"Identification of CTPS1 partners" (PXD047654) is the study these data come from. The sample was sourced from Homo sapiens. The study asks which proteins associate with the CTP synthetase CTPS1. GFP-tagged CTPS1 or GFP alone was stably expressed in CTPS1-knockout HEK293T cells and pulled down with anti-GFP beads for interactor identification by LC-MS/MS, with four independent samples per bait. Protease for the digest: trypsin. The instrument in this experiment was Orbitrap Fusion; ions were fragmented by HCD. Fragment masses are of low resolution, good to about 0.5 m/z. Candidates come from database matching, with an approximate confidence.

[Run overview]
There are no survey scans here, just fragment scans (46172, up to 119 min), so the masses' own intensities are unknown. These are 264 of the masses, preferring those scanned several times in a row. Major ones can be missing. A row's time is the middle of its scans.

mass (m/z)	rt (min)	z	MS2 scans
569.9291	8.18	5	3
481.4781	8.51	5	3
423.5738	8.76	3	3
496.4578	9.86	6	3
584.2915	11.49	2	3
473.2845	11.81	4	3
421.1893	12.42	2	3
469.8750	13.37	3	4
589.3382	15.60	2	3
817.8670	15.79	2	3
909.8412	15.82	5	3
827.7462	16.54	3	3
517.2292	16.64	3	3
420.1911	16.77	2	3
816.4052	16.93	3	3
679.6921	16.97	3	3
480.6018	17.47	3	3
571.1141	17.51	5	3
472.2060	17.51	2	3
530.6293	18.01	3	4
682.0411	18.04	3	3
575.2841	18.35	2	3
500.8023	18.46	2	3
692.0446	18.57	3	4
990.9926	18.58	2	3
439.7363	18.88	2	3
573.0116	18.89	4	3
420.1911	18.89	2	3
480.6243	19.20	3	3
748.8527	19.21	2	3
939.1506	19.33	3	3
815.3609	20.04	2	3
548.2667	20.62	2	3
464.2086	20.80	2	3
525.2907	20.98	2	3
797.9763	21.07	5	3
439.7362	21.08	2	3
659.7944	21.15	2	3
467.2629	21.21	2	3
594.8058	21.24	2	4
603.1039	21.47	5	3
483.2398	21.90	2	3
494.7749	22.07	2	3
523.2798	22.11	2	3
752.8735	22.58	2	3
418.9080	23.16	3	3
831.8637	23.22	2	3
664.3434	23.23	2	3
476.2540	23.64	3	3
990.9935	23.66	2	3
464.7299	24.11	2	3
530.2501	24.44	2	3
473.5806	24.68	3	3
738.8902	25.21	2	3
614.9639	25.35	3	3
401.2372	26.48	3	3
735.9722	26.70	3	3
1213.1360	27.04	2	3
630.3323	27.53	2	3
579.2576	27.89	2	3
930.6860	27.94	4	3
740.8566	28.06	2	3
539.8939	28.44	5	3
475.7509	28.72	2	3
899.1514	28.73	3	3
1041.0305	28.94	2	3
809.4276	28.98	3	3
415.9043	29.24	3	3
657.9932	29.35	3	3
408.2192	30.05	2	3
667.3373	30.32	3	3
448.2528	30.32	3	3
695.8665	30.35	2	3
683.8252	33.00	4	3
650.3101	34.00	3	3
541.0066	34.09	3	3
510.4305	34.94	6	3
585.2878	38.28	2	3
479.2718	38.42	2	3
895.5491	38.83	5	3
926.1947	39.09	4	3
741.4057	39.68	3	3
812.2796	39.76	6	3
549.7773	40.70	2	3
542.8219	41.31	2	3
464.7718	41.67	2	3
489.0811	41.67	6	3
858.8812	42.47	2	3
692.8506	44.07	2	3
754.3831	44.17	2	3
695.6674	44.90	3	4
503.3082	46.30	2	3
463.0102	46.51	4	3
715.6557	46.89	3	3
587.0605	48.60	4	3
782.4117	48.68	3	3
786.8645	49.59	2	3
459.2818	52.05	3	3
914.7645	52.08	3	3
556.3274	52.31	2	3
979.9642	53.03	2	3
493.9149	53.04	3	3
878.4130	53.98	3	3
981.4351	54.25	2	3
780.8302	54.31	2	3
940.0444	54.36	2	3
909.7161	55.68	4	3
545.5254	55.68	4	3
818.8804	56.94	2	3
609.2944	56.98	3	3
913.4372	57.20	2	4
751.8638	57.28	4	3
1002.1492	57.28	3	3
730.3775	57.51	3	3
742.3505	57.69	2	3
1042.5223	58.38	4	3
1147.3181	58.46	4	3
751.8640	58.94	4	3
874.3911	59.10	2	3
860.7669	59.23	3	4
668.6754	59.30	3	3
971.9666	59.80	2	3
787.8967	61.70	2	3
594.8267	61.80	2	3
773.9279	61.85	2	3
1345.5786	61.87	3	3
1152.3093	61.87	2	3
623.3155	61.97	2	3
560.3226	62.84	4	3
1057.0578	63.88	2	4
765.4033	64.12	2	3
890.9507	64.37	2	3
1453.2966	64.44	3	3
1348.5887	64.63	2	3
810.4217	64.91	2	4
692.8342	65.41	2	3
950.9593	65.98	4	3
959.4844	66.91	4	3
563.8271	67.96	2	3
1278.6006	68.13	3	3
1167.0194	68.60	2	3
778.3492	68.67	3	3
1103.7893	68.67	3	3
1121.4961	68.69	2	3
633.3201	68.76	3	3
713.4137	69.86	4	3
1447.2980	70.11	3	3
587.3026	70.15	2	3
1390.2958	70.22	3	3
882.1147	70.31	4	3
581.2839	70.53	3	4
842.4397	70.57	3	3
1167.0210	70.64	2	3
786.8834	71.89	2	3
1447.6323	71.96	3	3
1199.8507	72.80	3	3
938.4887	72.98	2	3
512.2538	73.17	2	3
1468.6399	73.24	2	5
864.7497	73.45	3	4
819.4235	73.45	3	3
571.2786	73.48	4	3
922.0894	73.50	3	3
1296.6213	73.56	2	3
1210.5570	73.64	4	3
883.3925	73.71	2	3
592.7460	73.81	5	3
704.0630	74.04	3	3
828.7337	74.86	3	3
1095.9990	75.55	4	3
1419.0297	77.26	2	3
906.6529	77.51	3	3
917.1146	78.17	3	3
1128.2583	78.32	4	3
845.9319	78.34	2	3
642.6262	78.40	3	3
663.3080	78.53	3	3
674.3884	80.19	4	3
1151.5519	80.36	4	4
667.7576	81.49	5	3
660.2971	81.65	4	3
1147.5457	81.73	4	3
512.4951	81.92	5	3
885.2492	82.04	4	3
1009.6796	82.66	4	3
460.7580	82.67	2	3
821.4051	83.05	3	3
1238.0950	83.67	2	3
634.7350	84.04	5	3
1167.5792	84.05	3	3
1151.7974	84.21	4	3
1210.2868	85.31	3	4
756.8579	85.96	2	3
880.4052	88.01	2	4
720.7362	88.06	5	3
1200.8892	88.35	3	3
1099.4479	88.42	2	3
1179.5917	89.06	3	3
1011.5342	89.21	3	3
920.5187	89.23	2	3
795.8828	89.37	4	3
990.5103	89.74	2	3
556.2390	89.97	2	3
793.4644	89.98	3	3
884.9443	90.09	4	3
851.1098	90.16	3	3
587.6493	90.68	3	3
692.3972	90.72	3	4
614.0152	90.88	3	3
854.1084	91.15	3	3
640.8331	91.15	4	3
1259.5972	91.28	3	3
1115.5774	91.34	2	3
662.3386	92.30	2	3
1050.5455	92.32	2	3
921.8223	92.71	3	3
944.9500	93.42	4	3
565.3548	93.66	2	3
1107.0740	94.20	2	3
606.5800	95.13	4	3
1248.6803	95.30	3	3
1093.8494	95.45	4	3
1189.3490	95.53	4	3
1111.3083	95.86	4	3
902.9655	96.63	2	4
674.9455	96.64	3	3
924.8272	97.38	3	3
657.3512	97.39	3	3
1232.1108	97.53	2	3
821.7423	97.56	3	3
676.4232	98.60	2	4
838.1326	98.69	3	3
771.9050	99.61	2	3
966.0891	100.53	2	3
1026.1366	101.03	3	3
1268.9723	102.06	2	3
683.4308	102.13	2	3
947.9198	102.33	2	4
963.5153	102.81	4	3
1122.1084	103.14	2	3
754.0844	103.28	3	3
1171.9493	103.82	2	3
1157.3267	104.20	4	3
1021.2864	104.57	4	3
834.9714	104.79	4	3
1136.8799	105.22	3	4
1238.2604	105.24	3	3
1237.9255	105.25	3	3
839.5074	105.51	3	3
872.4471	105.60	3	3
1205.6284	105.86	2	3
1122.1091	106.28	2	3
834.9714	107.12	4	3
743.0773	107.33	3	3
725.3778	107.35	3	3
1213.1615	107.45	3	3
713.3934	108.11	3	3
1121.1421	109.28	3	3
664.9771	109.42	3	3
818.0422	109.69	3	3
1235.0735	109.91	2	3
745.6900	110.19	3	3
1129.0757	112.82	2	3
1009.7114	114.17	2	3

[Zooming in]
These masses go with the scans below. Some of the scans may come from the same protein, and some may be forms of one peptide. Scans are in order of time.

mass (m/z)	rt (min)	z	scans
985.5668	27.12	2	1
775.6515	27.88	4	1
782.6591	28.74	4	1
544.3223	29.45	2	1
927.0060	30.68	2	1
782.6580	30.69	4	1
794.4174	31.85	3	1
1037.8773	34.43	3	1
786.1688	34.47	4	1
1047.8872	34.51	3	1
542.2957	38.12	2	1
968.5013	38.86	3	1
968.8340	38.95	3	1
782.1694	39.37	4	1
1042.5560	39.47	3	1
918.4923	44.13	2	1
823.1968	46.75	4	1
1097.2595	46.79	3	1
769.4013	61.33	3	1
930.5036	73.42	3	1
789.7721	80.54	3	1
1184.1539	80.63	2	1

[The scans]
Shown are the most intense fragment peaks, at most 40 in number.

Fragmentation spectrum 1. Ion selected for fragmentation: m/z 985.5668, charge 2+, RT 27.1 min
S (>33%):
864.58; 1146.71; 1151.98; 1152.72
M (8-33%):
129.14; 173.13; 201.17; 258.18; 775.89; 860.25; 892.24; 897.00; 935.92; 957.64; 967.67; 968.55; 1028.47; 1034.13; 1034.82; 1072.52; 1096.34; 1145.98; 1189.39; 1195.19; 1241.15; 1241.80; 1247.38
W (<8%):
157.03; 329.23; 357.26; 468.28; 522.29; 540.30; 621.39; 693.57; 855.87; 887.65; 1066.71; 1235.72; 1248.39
Peptide candidates: not identified

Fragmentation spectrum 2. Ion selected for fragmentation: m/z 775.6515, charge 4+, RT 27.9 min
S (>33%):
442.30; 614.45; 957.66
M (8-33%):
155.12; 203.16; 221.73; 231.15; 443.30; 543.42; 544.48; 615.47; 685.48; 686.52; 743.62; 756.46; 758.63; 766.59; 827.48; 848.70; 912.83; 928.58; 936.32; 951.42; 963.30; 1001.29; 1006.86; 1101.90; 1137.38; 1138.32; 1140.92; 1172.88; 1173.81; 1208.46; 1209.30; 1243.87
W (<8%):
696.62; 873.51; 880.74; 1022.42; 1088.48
Peptide candidates:
* VMSTQRVANTSTQTM[Oxidation]GPRPAAAAAAATPAVR	high
From: Polyadenylate-binding protein 1 (PABPC1, P11940)
Fragment assignments: {"y(29)^3+": 957.66, "y(4)": 442.30, "y(6)": 614.45, "b(23)^2+": 1172.88, "y(7)": 685.48, "b(22)^2+": 1137.38, "a(2)": 203.16, "b(22)^3+": 758.63, "b(24)^2+": 1208.46, "y(30)^3+": 1001.29, "y(5)": 543.42, "y(8)": 756.46, "y(18)^2+": 848.70, "y(6) M+1": 615.47, "y(20)^2+": 963.30, "y(7) M+1": 686.52, "y(4) M+1": 443.30, "b(21)^2+": 1101.90, "y(28)^3+": 928.58, "y(19)^2+": 912.83, "y(21)^2+": 1006.86, "y(4)^2+": 221.73, "b(25)^2+": 1243.87, "b(2)": 231.15, "y(9)": 827.48, "b(8)": 873.51, "b(10)": 1088.48}

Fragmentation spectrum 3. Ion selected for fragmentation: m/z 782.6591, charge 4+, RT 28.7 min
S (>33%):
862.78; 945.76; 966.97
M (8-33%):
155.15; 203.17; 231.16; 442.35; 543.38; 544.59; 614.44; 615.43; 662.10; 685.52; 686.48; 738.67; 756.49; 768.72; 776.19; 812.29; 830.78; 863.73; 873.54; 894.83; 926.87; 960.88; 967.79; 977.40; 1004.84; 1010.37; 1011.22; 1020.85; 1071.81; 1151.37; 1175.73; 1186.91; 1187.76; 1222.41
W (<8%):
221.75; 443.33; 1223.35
Compared with scan 2, the neutral mass is about 28.03 Da heavier. The peaks in common include scan 2's b(2), b(8), y(4), y(4)^2+, y(5), y(6), y(7) and y(8). Moved by the same mass, divided by the ion's charge: that scan's b(22)^2+ to 1151.37, b(23)^2+ to 1186.91, b(24)^2+ to 1222.41, y(19)^2+ to 926.87, y(20)^2+ to 977.40.
Peptide candidates:
* VMSTQRVANTSTQTM[Oxidation]GPR[Dimethyl]PAAAAAAATPAVR	medium
From: Polyadenylate-binding protein 1 (PABPC1, P11940), if the peptide is right
Fragment assignments: {"y(29)^3+": 966.97, "y(18)^2+ or b(26)^3+": 862.78, "y(16)^2+": 738.67, "a(2)": 203.17, "y(6)": 614.44, "y(7)": 685.52, "y(24)^3+": 776.19, "y(4)": 442.35, "y(17)^2+": 812.29, "y(19)^2+": 926.87, "y(20)^2+": 977.40, "y(5)": 543.38, "y(8)": 756.49, "y(30)^3+": 1010.37, "b(23)^2+": 1186.91, "y(6) M+1": 615.43, "y(7) M+1": 686.48, "b(24)^2+": 1222.41, "b(2)": 231.16, "b(22)^2+": 1151.37, "y(21)^2+": 1020.85, "b(8)": 873.54, "b(11)": 1175.73, "y(4) M+1": 443.33, "y(4)^2+": 221.75}

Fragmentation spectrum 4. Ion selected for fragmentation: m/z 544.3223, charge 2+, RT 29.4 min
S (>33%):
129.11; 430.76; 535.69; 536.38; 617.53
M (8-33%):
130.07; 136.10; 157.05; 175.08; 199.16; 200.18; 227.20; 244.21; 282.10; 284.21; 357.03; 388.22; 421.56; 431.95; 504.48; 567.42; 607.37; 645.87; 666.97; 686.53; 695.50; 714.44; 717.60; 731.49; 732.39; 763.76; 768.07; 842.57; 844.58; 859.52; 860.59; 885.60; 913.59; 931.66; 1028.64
Peptide candidates:
* RSLPIFQAR	high
From: ATP-dependent RNA helicase DHX33 (DHX33, Q9H6R0)
Fragment assignments: {"parent-H2O^2+": 535.69, "a(1)": 129.11, "y(6)": 731.49, "b(5)": 567.42, "y(1)": 175.08, "y(8)": 931.66, "a(8)": 885.60, "b(6)": 714.44, "y(7)": 844.58, "b(2)-NH3": 227.20, "b(5)^2+": 284.21, "b(7)": 842.57, "y(6) M+1": 732.39, "b(8)": 913.59, "b(2)": 244.21, "a(6)": 686.53}

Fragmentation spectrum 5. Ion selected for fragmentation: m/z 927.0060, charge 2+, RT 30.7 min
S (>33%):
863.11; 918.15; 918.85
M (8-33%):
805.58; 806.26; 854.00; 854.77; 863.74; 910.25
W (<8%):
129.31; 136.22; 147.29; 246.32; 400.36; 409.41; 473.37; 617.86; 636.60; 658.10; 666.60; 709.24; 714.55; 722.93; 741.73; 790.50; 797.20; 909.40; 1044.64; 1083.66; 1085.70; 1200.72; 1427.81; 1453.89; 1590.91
Peptide candidates:
* QDRITRYQGVNLYVK	high
From: Polyadenylate-binding protein 1 (PABPC1, P11940)
Fragment assignments: {"y(14)^2+": 863.11, "parent-H2O^2+": 918.15, "y(13)^2+": 805.58, "b(14)^2+ or y(14)-H2O^2+": 854.00, "b(11)^2+": 666.60, "b(12)^2+": 722.93, "y(1)-H2O": 129.31, "b(3)": 400.36, "y(3)": 409.41, "y(2)": 246.32, "b(10)-NH3": 1200.72, "imm Y": 136.22, "y(1)": 147.29, "b(8)-NH3": 1044.64, "b(13)-NH3": 1590.91}

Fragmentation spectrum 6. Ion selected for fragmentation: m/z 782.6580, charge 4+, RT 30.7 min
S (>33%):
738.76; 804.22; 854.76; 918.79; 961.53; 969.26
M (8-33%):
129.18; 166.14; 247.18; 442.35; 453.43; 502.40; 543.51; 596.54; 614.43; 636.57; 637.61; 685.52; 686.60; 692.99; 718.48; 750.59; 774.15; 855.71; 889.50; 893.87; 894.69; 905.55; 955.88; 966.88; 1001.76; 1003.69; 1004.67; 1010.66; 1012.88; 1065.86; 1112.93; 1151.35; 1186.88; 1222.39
Compared with scan 2, this peptide measures about 28.03 Da heavier. Shared peaks include scan 2's y(4), y(5), y(6) and y(7). Shifted by that mass, divided by the ion's charge: that scan's b(22)^2+ to 1151.35, b(23)^2+ to 1186.88, b(24)^2+ to 1222.39, y(30)^3+ to 1010.66.
Peptide candidates:
* VM[Oxidation]STQRVANTSTQTMGPR[Dimethyl]PAAAAAAATPAVR	low
From: Polyadenylate-binding protein 1 (PABPC1, P11940), if the peptide is right
Fragment assignments: {"y(29)^3+": 961.53, "y(18)^2+": 854.76, "y(16)^2+": 738.76, "y(17)^2+": 804.22, "y(19)^2+": 918.79, "y(20)^2+": 969.26, "b(9)": 1003.69, "y(21)^2+": 1012.88, "y(6)": 614.43, "y(7)": 685.52, "y(30)^3+": 1010.66, "y(4)": 442.35, "y(5)": 543.51, "b(9) M+1": 1004.67, "b(8)": 889.50, "y(7) M+1": 686.60, "b(23)^2+": 1186.88, "b(9)^2+": 502.40, "b(24)^2+": 1222.39, "b(22)^2+": 1151.35, "b(11)^2+ or y(6)-H2O": 596.54, "b(2)": 247.18}

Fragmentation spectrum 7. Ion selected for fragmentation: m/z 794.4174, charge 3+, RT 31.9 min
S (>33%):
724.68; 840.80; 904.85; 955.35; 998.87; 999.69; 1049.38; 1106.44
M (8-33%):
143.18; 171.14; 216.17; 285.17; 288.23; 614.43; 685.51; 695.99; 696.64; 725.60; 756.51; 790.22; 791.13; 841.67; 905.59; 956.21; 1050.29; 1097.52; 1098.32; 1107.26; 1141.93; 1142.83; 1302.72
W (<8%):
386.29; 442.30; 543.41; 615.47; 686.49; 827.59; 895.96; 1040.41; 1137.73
Against scan 2, this peptide measures about 718.35 Da lighter. Recurring here: scan 2's y(4), y(5), y(6), y(7), y(8) and y(9).
Peptide candidates:
* VANTSTQTMGPRPAAAAAAATPAVR	high
From: Polyadenylate-binding protein 1 (PABPC1, P11940)
Fragment assignments: {"y(21)^2+": 998.87, "y(20)^2+": 955.35, "y(23)^2+": 1106.44, "y(16)^2+": 724.68, "y(22)^2+": 1049.38, "y(18)^2+": 840.80, "y(19)^2+": 904.85, "y(17)^2+": 790.22, "y(24)^2+": 1141.93, "b(2)": 171.14, "y(8)": 756.51, "a(2) or b(3)^2+": 143.18, "y(15)^2+": 695.99, "y(7)": 685.51, "y(23)-H2O^2+ or y(23)-NH3^2+": 1097.52, "y(6)": 614.43, "b(3)": 285.17, "y(13)": 1137.73, "b(4)": 386.29, "y(4)": 442.30, "y(5)": 543.41, "y(9)": 827.59, "y(7) M+1": 686.49}

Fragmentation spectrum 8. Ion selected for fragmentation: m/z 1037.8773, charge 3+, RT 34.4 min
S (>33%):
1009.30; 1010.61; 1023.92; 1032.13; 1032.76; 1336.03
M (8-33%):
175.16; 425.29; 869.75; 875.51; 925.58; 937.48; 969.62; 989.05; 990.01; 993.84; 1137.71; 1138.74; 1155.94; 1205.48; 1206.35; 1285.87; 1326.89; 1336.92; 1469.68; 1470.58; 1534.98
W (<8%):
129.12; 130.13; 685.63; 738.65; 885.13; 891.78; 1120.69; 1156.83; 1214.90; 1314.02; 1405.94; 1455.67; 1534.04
Peptide candidates:
* VMSTQRVANTSTQTMGPR[Dimethyl]PAAAAAAATPAVR	very low
* VMSTQR[Dimethyl]VANTSTQTMGPRPAAAAAAATPAVR	very low
From: Polyadenylate-binding protein 1 (PABPC1, P11940), if the peptide is right
Fragment assignments for the leading candidate: {"parent-H2O^3+": 1032.13, "b(27)^2+": 1336.03, "y(24)^2+": 1155.94, "y(25)^2+ or b(24)-H2O^2+": 1205.48, "y(13)": 1137.71, "b(30)^2+": 1469.68, "y(1)": 175.16, "y(11)": 969.62, "y(13) M+1": 1138.74, "y(4)-NH3": 425.29, "b(27)-H2O^2+": 1326.89}

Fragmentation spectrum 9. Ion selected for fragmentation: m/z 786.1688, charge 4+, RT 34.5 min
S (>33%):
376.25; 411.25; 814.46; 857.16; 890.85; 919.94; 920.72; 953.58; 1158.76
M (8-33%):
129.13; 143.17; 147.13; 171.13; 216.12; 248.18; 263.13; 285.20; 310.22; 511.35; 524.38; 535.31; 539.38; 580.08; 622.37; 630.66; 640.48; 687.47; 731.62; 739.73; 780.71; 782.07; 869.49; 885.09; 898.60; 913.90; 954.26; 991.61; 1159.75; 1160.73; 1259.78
Peptide candidates:
* VANTSTQTM[Oxidation]GPR[Dimethyl]PAAAAAAATPAVRTVPQYK	very low
From: Polyadenylate-binding protein 1 (PABPC1, P11940), if the peptide is right
Fragment assignments: {"y(27)^3+": 919.94, "y(26)^3+": 890.85, "y(24)^3+": 814.46, "y(28)^3+": 953.58, "y(10)": 1158.76, "y(25)^3+": 857.16, "y(10) M+1": 1159.75, "y(23)^3+": 780.71, "parent-H2O^4+": 782.07, "y(29)^3+": 991.61, "b(2)": 171.13, "y(22)^3+": 731.62, "y(10)^2+": 580.08, "a(2) or b(3)^2+": 143.17, "y(4)": 535.31, "b(3)": 285.20, "y(2)": 310.22, "y(11)^2+": 630.66, "y(16)^3+": 539.38, "y(1)": 147.13, "y(11)": 1259.78, "y(1)-H2O": 129.13}

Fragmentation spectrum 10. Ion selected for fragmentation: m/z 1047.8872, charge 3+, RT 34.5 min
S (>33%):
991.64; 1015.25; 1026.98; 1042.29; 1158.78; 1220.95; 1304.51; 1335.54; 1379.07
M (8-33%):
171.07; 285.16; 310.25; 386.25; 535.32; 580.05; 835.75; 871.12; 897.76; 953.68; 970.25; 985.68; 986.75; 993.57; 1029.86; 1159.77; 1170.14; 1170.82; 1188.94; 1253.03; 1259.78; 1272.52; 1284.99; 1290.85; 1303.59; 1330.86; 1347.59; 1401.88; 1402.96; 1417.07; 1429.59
Peptide candidates:
* VANTSTQTM[Oxidation]GPR[Dimethyl]PAAAAAAATPAVRTVPQYK	very low
From: Polyadenylate-binding protein 1 (PABPC1, P11940), if the peptide is right
Fragment assignments: {"parent-H2O^3+": 1042.29, "y(10)": 1158.78, "y(29)^3+": 991.64, "y(27)^2+": 1379.07, "y(24)^2+": 1220.95, "y(26)^2+": 1335.54, "y(30)^3+": 1015.25, "b(27)^2+": 1304.51, "y(25)^2+": 1284.99, "y(10) M+1": 1159.77, "y(4)": 535.32, "y(10)^2+": 580.05, "y(28)^2+": 1429.59, "y(12)": 1330.86, "y(11)": 1259.78, "b(4)": 386.25, "b(3)": 285.16, "y(2)": 310.25, "b(17)^2+": 835.75, "b(19)-H2O^2+": 897.76, "b(29)^2+": 1417.07, "b(2)": 171.07, "y(23)^2+": 1170.14, "y(13)": 1401.88, "b(18)^2+": 871.12, "y(13) M+1": 1402.96}

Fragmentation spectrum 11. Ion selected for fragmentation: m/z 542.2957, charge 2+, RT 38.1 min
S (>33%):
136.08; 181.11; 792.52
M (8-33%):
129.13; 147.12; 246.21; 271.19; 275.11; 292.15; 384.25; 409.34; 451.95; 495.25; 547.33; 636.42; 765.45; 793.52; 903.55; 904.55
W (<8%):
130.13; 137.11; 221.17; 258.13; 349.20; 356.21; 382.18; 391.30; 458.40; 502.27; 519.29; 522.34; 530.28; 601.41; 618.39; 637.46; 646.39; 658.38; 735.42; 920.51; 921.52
Compared with scan 5, the neutral mass is about 769.42 Da lighter. Recurring here: that scan's y(1), y(2) and y(3).
Peptide candidates:
* YQGVNLYVK	high
From: Polyadenylate-binding protein 1 (PABPC1, P11940) (or a close relative)
Fragment assignments: {"y(7)": 792.52, "y(7) M+1": 793.52, "y(8)-NH3": 903.55, "y(1)": 147.12, "b(2)": 292.15, "y(3)": 409.34, "b(2)-NH3": 275.11, "y(1)-H2O": 129.13, "y(5)": 636.42, "y(8)-NH3 M+1": 904.55, "y(2)": 246.21, "b(6)-NH3": 658.38, "y(5)-H2O": 618.39, "b(3)": 349.20, "y(3)-H2O": 391.30, "y(6)": 735.42, "y(4)": 522.34, "y(5) M+1": 637.46}

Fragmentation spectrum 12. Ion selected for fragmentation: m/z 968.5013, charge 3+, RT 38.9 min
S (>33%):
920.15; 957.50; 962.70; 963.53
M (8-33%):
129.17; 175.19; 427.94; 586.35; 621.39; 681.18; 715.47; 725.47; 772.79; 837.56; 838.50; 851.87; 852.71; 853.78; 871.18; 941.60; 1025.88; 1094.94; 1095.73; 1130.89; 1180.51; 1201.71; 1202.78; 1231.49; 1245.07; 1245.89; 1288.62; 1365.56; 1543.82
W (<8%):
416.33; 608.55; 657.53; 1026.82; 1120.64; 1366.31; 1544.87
Peptide candidates:
* GGGGGRRQQPPLAQPSASPYPEAVELQR	fairly high
From: ATP-dependent RNA helicase DHX33 (DHX33, Q9H6R0)
Fragment assignments: {"parent-H2O^3+": 962.70, "b(25)^2+": 1245.07, "y(8)": 941.60, "b(14)^2+": 681.18, "y(10)": 1201.71, "b(27)^2+": 1365.56, "b(9)-NH3": 837.56, "y(1)": 175.19, "y(19)^2+": 1025.88, "b(24)^2+": 1180.51, "y(6)": 715.47, "b(9)^2+": 427.94, "b(18)^2+": 851.87, "y(22)^2+": 1231.49, "b(9)-NH3 M+1": 838.50, "y(10) M+1": 1202.78, "y(14)": 1543.82, "y(14)^2+ or b(16)^2+": 772.79, "y(11)": 1288.62, "b(23)^2+": 1130.89, "b(22)^2+": 1094.94, "y(3)": 416.33}

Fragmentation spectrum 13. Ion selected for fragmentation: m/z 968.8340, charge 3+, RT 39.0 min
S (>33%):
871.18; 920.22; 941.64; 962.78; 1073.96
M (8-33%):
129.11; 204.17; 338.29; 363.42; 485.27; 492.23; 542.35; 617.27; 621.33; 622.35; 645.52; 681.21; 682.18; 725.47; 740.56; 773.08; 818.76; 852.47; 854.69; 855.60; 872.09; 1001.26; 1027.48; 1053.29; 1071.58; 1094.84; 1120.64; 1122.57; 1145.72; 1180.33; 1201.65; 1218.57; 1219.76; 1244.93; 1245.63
Peptide candidates:
* GGGGGRRQQPPLAQPSASPYPEAVELQR picked at isotope +1	medium
* GGGGGRRQQ[Deamidated]PPLAQPSASPYPEAVELQR	very low
* GGGGGRRQ[Deamidated]QPPLAQPSASPYPEAVELQR	very low
From: ATP-dependent RNA helicase DHX33 (DHX33, Q9H6R0)
Fragment assignments for the leading candidate: {"parent-H2O^3+": 962.78, "y(8)": 941.64, "b(25)^2+": 1244.93, "b(14)^2+": 681.21, "y(10)": 1201.65, "b(9)": 854.69, "b(24)^2+": 1180.33, "b(13)^2+": 617.27}

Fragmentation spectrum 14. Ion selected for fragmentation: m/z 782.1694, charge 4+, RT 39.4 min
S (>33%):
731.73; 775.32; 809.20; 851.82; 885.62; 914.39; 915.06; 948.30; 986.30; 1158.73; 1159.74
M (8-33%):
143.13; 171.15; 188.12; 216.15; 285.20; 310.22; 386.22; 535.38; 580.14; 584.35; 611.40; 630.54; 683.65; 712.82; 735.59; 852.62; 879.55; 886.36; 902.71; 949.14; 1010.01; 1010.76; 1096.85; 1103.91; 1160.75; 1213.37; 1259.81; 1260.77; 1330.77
Relative to scan 7, the neutral mass is about 744.42 Da heavier. Shared peaks include scan 7's b(2), b(3) and b(4). Moved by the same mass, divided by the ion's charge: scan 7's y(16)^2+ to 1096.85 (y(22)^2+ here).
Peptide candidates:
* VANTSTQTMGPR[Dimethyl]PAAAAAAATPAVRTVPQYK	medium
From: Polyadenylate-binding protein 1 (PABPC1, P11940), if the peptide is right
Fragment assignments: {"y(26)^3+": 885.62, "y(24)^3+": 809.20, "y(25)^3+": 851.82, "y(22)^3+": 731.73, "y(28)^3+": 948.30, "y(27)^3+": 914.39, "y(10)": 1158.73, "y(29)^3+": 986.30, "y(10) M+1": 1159.74, "y(23)^3+": 775.32, "y(6)": 735.59, "b(2)": 171.15, "y(10)^2+": 580.14, "y(21)^3+": 712.82, "y(4)": 535.38, "a(2)": 143.13, "y(11)^2+": 630.54, "b(3)": 285.20, "b(4)": 386.22, "y(2)": 310.22, "y(12)": 1330.77, "y(11)": 1259.81, "y(22)^2+": 1096.85, "y(11) M+1": 1260.77}

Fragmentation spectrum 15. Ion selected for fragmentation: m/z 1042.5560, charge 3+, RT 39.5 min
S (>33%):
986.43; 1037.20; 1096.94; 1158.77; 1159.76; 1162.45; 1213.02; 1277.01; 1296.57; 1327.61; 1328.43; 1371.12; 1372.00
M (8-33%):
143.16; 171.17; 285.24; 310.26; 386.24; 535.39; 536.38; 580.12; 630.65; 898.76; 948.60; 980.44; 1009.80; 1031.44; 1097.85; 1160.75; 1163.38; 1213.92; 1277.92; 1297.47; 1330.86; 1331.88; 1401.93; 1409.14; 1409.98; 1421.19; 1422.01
Peptide candidates:
* VANTSTQTMGPR[Dimethyl]PAAAAAAATPAVRTVPQYK	very low
From: Polyadenylate-binding protein 1 (PABPC1, P11940), if the peptide is right
Fragment assignments: {"y(24)^2+": 1213.02, "y(27)^2+": 1371.12, "y(10)": 1158.77, "y(26)^2+": 1327.61, "y(22)^2+": 1096.94, "y(25)^2+": 1277.01, "b(27)^2+": 1296.57, "y(23)^2+": 1162.45, "y(10) M+1": 1159.76, "y(4)": 535.39, "y(10)^2+": 580.12, "y(30)^3+": 1009.80, "y(12)": 1330.86, "b(29)^2+": 1409.14, "b(3)": 285.24, "y(28)^2+": 1421.19, "y(2)": 310.26, "y(13)": 1401.93, "b(4)": 386.24, "y(11)^2+": 630.65, "b(2)": 171.17, "y(12) M+1": 1331.88, "y(4) M+1": 536.38, "a(2) or b(3)^2+": 143.16, "b(19)^2+": 898.76}

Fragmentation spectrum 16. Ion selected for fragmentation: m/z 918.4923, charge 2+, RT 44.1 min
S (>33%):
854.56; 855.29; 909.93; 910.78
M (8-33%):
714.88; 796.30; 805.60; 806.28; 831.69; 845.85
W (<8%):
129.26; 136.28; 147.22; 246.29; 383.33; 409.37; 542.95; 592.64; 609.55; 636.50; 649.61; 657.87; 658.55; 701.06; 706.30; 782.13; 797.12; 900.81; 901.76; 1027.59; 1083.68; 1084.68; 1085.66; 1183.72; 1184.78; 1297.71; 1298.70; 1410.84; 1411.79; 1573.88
Compared with scan 5, the neutral mass is about 17.03 Da lighter. The peaks in common include scan 5's y(1), y(2), y(3) and y(13)^2+. Moved by the same mass, divided by the ion's charge: scan 5's b(3) to 383.33, b(11)^2+ to 657.87.
Peptide candidates:
* [Gln->pyro-Glu]-QDRITRYQGVNLYVK	high
From: Polyadenylate-binding protein 1 (PABPC1, P11940)
Fragment assignments: {"parent-H2O^2+": 909.93, "b(14)^2+": 845.85, "b(13)^2+": 796.30, "y(13)^2+": 805.60, "imm Y": 136.28, "b(11)-NH3": 1297.71, "b(9)-NH3": 1084.68, "y(1)-H2O": 129.26, "y(1)": 147.22, "b(3)": 383.33, "y(2)": 246.29, "b(10)-NH3": 1183.72, "b(12)-NH3": 1410.84, "b(11)-NH3 M+1": 1298.70, "b(11)^2+": 657.87, "b(12)-NH3 M+1": 1411.79, "b(8)-NH3": 1027.59, "y(5)": 636.50, "y(3)": 409.37, "b(13)-NH3": 1573.88, "b(9)-NH3 M+1": 1085.66, "b(10)-NH3 M+1": 1184.78}

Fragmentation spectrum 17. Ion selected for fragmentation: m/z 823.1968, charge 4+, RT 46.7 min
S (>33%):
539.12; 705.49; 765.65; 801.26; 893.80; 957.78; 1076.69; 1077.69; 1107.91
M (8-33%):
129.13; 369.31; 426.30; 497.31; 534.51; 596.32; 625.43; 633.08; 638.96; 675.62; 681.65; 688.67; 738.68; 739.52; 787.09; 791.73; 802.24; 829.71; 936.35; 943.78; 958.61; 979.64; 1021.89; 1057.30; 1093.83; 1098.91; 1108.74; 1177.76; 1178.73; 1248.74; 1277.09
Peptide candidates:
* RQRHELLLGAGSGPGAGQQQATPGALLQAGPPR	high
From: U5 small nuclear ribonucleoprotein 40 kDa protein (SNRNP40, Q96DI7)
Fragment assignments: {"y(11)": 1076.69, "b(18)^2+": 893.80, "y(11) M+1": 1077.69, "b(16)^2+": 801.26, "b(21)^3+": 705.49, "b(22)^2+": 1107.91, "y(11)^2+": 539.12, "b(19)^2+": 957.78, "b(15)^2+": 765.65, "b(20)^3+": 681.65, "b(17)^2+": 829.71, "b(13)^2+": 688.67, "b(19)^3+": 638.96, "b(22)-H2O^2+": 1098.91, "b(21)^2+": 1057.30, "b(20)^2+": 1021.89, "y(12)": 1177.76, "y(6)": 625.43, "y(4)": 426.30, "y(3)": 369.31, "y(5)": 497.31, "b(26)^2+": 1277.09, "y(12) M+1": 1178.73, "b(18)^3+": 596.32, "y(10)": 979.64, "y(13)": 1248.74, "a(1)": 129.13, "b(16)^3+": 534.51}

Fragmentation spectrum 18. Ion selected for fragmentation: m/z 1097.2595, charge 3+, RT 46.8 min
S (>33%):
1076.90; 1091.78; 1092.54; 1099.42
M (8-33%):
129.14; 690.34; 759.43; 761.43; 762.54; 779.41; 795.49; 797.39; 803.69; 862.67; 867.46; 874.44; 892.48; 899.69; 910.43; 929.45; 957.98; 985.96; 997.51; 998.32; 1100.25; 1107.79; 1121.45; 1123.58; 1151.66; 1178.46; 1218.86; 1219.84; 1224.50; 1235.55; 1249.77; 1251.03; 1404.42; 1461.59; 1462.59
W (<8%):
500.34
Peptide candidates:
* RQRHELLLGAGSGPGAGQQQATPGALLQAGPPR	low
From: U5 small nuclear ribonucleoprotein 40 kDa protein (SNRNP40, Q96DI7), if the peptide is right
Fragment assignments: {"b(22)-NH3^2+": 1099.42, "y(11)": 1076.90, "y(20)^2+ or b(19)^2+": 957.98, "y(27)^2+": 1235.55, "b(22)^2+": 1107.79, "b(30)^2+": 1461.59, "b(5)-NH3": 690.34, "a(1)": 129.14}

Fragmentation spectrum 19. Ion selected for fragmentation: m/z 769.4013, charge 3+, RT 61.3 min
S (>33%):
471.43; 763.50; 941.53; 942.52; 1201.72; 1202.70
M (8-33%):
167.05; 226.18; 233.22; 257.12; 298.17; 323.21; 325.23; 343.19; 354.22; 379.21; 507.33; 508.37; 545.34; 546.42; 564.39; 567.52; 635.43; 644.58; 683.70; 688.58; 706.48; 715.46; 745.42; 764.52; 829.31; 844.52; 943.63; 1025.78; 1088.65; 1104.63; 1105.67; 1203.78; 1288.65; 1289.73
Against scan 12, the neutral mass is about 597.30 Da lighter. The peaks in common include scan 12's y(6), y(8), y(10), y(11) and y(19)^2+.
Peptide candidates:
* QQPPLAQPSASPYPEAVELQR	high
From: ATP-dependent RNA helicase DHX33 (DHX33, Q9H6R0)
Fragment assignments: {"y(8)": 941.53, "y(10)": 1201.72, "b(7)": 763.50, "y(8)^2+": 471.43, "y(8) M+1": 942.52, "y(6)": 715.46, "b(7)-H2O": 745.42, "b(13)^2+": 683.70, "b(7) M+1": 764.52, "b(6)": 635.43, "y(19)^2+": 1025.78, "b(11)": 1105.67, "y(7)": 844.52, "y(9)": 1104.63, "y(11)": 1288.65, "b(5)": 564.39, "y(11) M+1": 1289.73, "y(5)": 644.58, "y(4)": 545.34, "b(4)^2+": 226.18, "b(2)": 257.12, "b(3)": 354.22, "b(11)-NH3": 1088.65}

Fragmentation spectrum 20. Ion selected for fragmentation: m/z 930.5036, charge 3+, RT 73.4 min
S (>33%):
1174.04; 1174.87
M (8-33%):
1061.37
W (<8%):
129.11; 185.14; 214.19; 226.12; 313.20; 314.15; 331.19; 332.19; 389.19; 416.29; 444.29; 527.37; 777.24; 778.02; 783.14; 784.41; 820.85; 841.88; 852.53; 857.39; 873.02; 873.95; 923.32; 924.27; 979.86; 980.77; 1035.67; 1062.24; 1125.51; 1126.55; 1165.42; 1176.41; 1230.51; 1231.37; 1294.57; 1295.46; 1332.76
Peptide candidates:
* TTQIPQYLYEGGISRQGIIAVTQPR	fairly high
From: ATP-dependent RNA helicase DHX33 (DHX33, Q9H6R0)
Fragment assignments: {"y(21)^2+": 1174.04, "y(19)^2+": 1061.37, "b(3)-H2O": 313.20, "y(22)^2+": 1230.51, "b(3)": 331.19, "y(18)^2+": 979.86, "y(17)^2+": 923.32, "y(21)^3+": 783.14, "y(16)^2+": 841.88, "b(4)": 444.29, "b(2)-H2O": 185.14, "y(20)^2+": 1125.51}

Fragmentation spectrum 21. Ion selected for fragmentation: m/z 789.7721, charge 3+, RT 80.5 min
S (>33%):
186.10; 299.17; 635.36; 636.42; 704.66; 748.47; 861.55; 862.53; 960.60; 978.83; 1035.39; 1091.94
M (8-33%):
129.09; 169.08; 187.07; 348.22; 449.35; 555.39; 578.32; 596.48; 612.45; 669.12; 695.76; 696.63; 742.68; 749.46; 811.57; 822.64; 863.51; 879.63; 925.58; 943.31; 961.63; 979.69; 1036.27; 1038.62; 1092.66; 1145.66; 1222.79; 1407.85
Peptide candidates:
* GQLLAQLRNLDNAVLIGETGSGK	high
From: ATP-dependent RNA helicase DHX33 (DHX33, Q9H6R0)
Fragment assignments: {"y(7)": 635.36, "y(9)": 861.55, "y(8)": 748.47, "b(2)": 186.10, "b(13)^2+": 704.66, "y(19)^2+": 978.83, "y(20)^2+": 1035.39, "y(9) M+1": 862.53, "y(7) M+1": 636.42, "b(3)": 299.17, "y(21)^2+": 1091.94, "y(10)": 960.60, "y(5)": 449.35, "y(8) M+1": 749.46, "y(18)^2+": 943.31, "y(16)^2+": 822.64, "b(12)^2+": 669.12, "y(1)-H2O": 129.09, "y(10) M+1": 961.63, "b(11)": 1222.79, "b(2)-NH3": 169.08, "y(4)": 348.22, "y(6)": 578.32, "y(12)": 1145.66, "b(13)": 1407.85}

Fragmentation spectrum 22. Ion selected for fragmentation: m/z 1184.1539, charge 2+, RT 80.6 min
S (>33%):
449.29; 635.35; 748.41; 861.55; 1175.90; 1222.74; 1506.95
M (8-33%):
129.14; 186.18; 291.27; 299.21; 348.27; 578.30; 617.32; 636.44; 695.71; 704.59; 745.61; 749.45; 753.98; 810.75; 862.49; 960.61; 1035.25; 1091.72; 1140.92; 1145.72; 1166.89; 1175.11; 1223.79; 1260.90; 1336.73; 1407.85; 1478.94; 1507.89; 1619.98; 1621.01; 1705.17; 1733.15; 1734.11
The same neutral mass as scan 21, in a different charge state and at about the same time. Shared peaks include that scan's y(6), y(7), y(8), y(9), y(10), y(12), y(20)^2+ and y(21)^2+.
Peptide candidates:
* GQLLAQLRNLDNAVLIGETGSGK	high
From: ATP-dependent RNA helicase DHX33 (DHX33, Q9H6R0)
Fragment assignments: {"y(7)": 635.35, "y(9)": 861.55, "b(11)": 1222.74, "y(8)": 748.41, "y(5)": 449.29, "b(14)": 1506.95, "b(13)^2+": 704.59, "b(16)": 1733.15, "y(12)": 1145.72, "b(16) M+1": 1734.11, "b(15)": 1619.98, "y(7) M+1": 636.44, "b(11) M+1": 1223.79, "y(4)": 348.27, "parent-H2O^2+": 1175.11, "b(14) M+1": 1507.89, "y(10)": 960.61, "y(6)": 578.30, "y(9) M+1": 862.49, "b(2)": 186.18, "b(12)": 1336.73, "b(15) M+1": 1621.01, "y(3)": 291.27, "b(14)^2+": 753.98, "b(15)^2+": 810.75, "y(20)^2+": 1035.25, "y(1)-H2O": 129.14, "b(13)": 1407.85, "y(7)-H2O": 617.32, "a(14)": 1478.94, "y(8) M+1": 749.45, "y(13)": 1260.90, "b(3)": 299.21, "y(21)^2+": 1091.72}

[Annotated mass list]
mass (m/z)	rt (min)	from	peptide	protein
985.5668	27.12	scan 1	not assigned	-
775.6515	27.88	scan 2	VMSTQRVANTSTQTM[Oxidation]GPRPAAAAAAATPAVR	PABPC1
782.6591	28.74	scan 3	VMSTQRVANTSTQTM[Oxidation]GPR[Dimethyl]PAAAAAAATPAVR (uncertain)	PABPC1, if the peptide is right
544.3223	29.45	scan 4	RSLPIFQAR	DHX33
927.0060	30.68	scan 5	QDRITRYQGVNLYVK	PABPC1
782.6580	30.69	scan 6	VM[Oxidation]STQRVANTSTQTMGPR[Dimethyl]PAAAAAAATPAVR (uncertain)	PABPC1, if the peptide is right
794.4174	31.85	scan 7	VANTSTQTMGPRPAAAAAAATPAVR	PABPC1
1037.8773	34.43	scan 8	VMSTQRVANTSTQTMGPR[Dimethyl]PAAAAAAATPAVR (only a guess)	PABPC1, if the peptide is right
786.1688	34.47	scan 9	VANTSTQTM[Oxidation]GPR[Dimethyl]PAAAAAAATPAVRTVPQYK (only a guess)	PABPC1, if the peptide is right
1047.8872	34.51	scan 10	VANTSTQTM[Oxidation]GPR[Dimethyl]PAAAAAAATPAVRTVPQYK (only a guess)	PABPC1, if the peptide is right
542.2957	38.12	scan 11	YQGVNLYVK	PABPC1 (or a close relative)
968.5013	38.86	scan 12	GGGGGRRQQPPLAQPSASPYPEAVELQR	DHX33
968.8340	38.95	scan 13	GGGGGRRQQPPLAQPSASPYPEAVELQR picked at isotope +1 (uncertain)	DHX33
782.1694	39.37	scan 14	VANTSTQTMGPR[Dimethyl]PAAAAAAATPAVRTVPQYK (uncertain)	PABPC1, if the peptide is right
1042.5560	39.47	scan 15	VANTSTQTMGPR[Dimethyl]PAAAAAAATPAVRTVPQYK (only a guess)	PABPC1, if the peptide is right
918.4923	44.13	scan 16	[Gln->pyro-Glu]-QDRITRYQGVNLYVK	PABPC1
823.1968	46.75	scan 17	RQRHELLLGAGSGPGAGQQQATPGALLQAGPPR	SNRNP40
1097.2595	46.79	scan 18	RQRHELLLGAGSGPGAGQQQATPGALLQAGPPR (uncertain)	SNRNP40, if the peptide is right
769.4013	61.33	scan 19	QQPPLAQPSASPYPEAVELQR	DHX33
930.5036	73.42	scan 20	TTQIPQYLYEGGISRQGIIAVTQPR	DHX33
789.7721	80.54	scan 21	GQLLAQLRNLDNAVLIGETGSGK	DHX33
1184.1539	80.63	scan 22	GQLLAQLRNLDNAVLIGETGSGK	DHX33

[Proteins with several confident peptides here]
- Scans 2, 5, 7, 11 and 16: 4 peptides of Polyadenylate-binding protein 1 (PABPC1, P11940). These scans cover residues 285-299 and 476-506 of its 636 residues. 1 of the peptides could also come from a close relative. Scans 3, 6, 8, 9, 10, 14 and 15 may belong here too.
- Scans 4, 12, 13, 19, 20, 21 and 22: 5 peptides of ATP-dependent RNA helicase DHX33 (DHX33, Q9H6R0). These scans cover residues 44-128 of its 707 residues.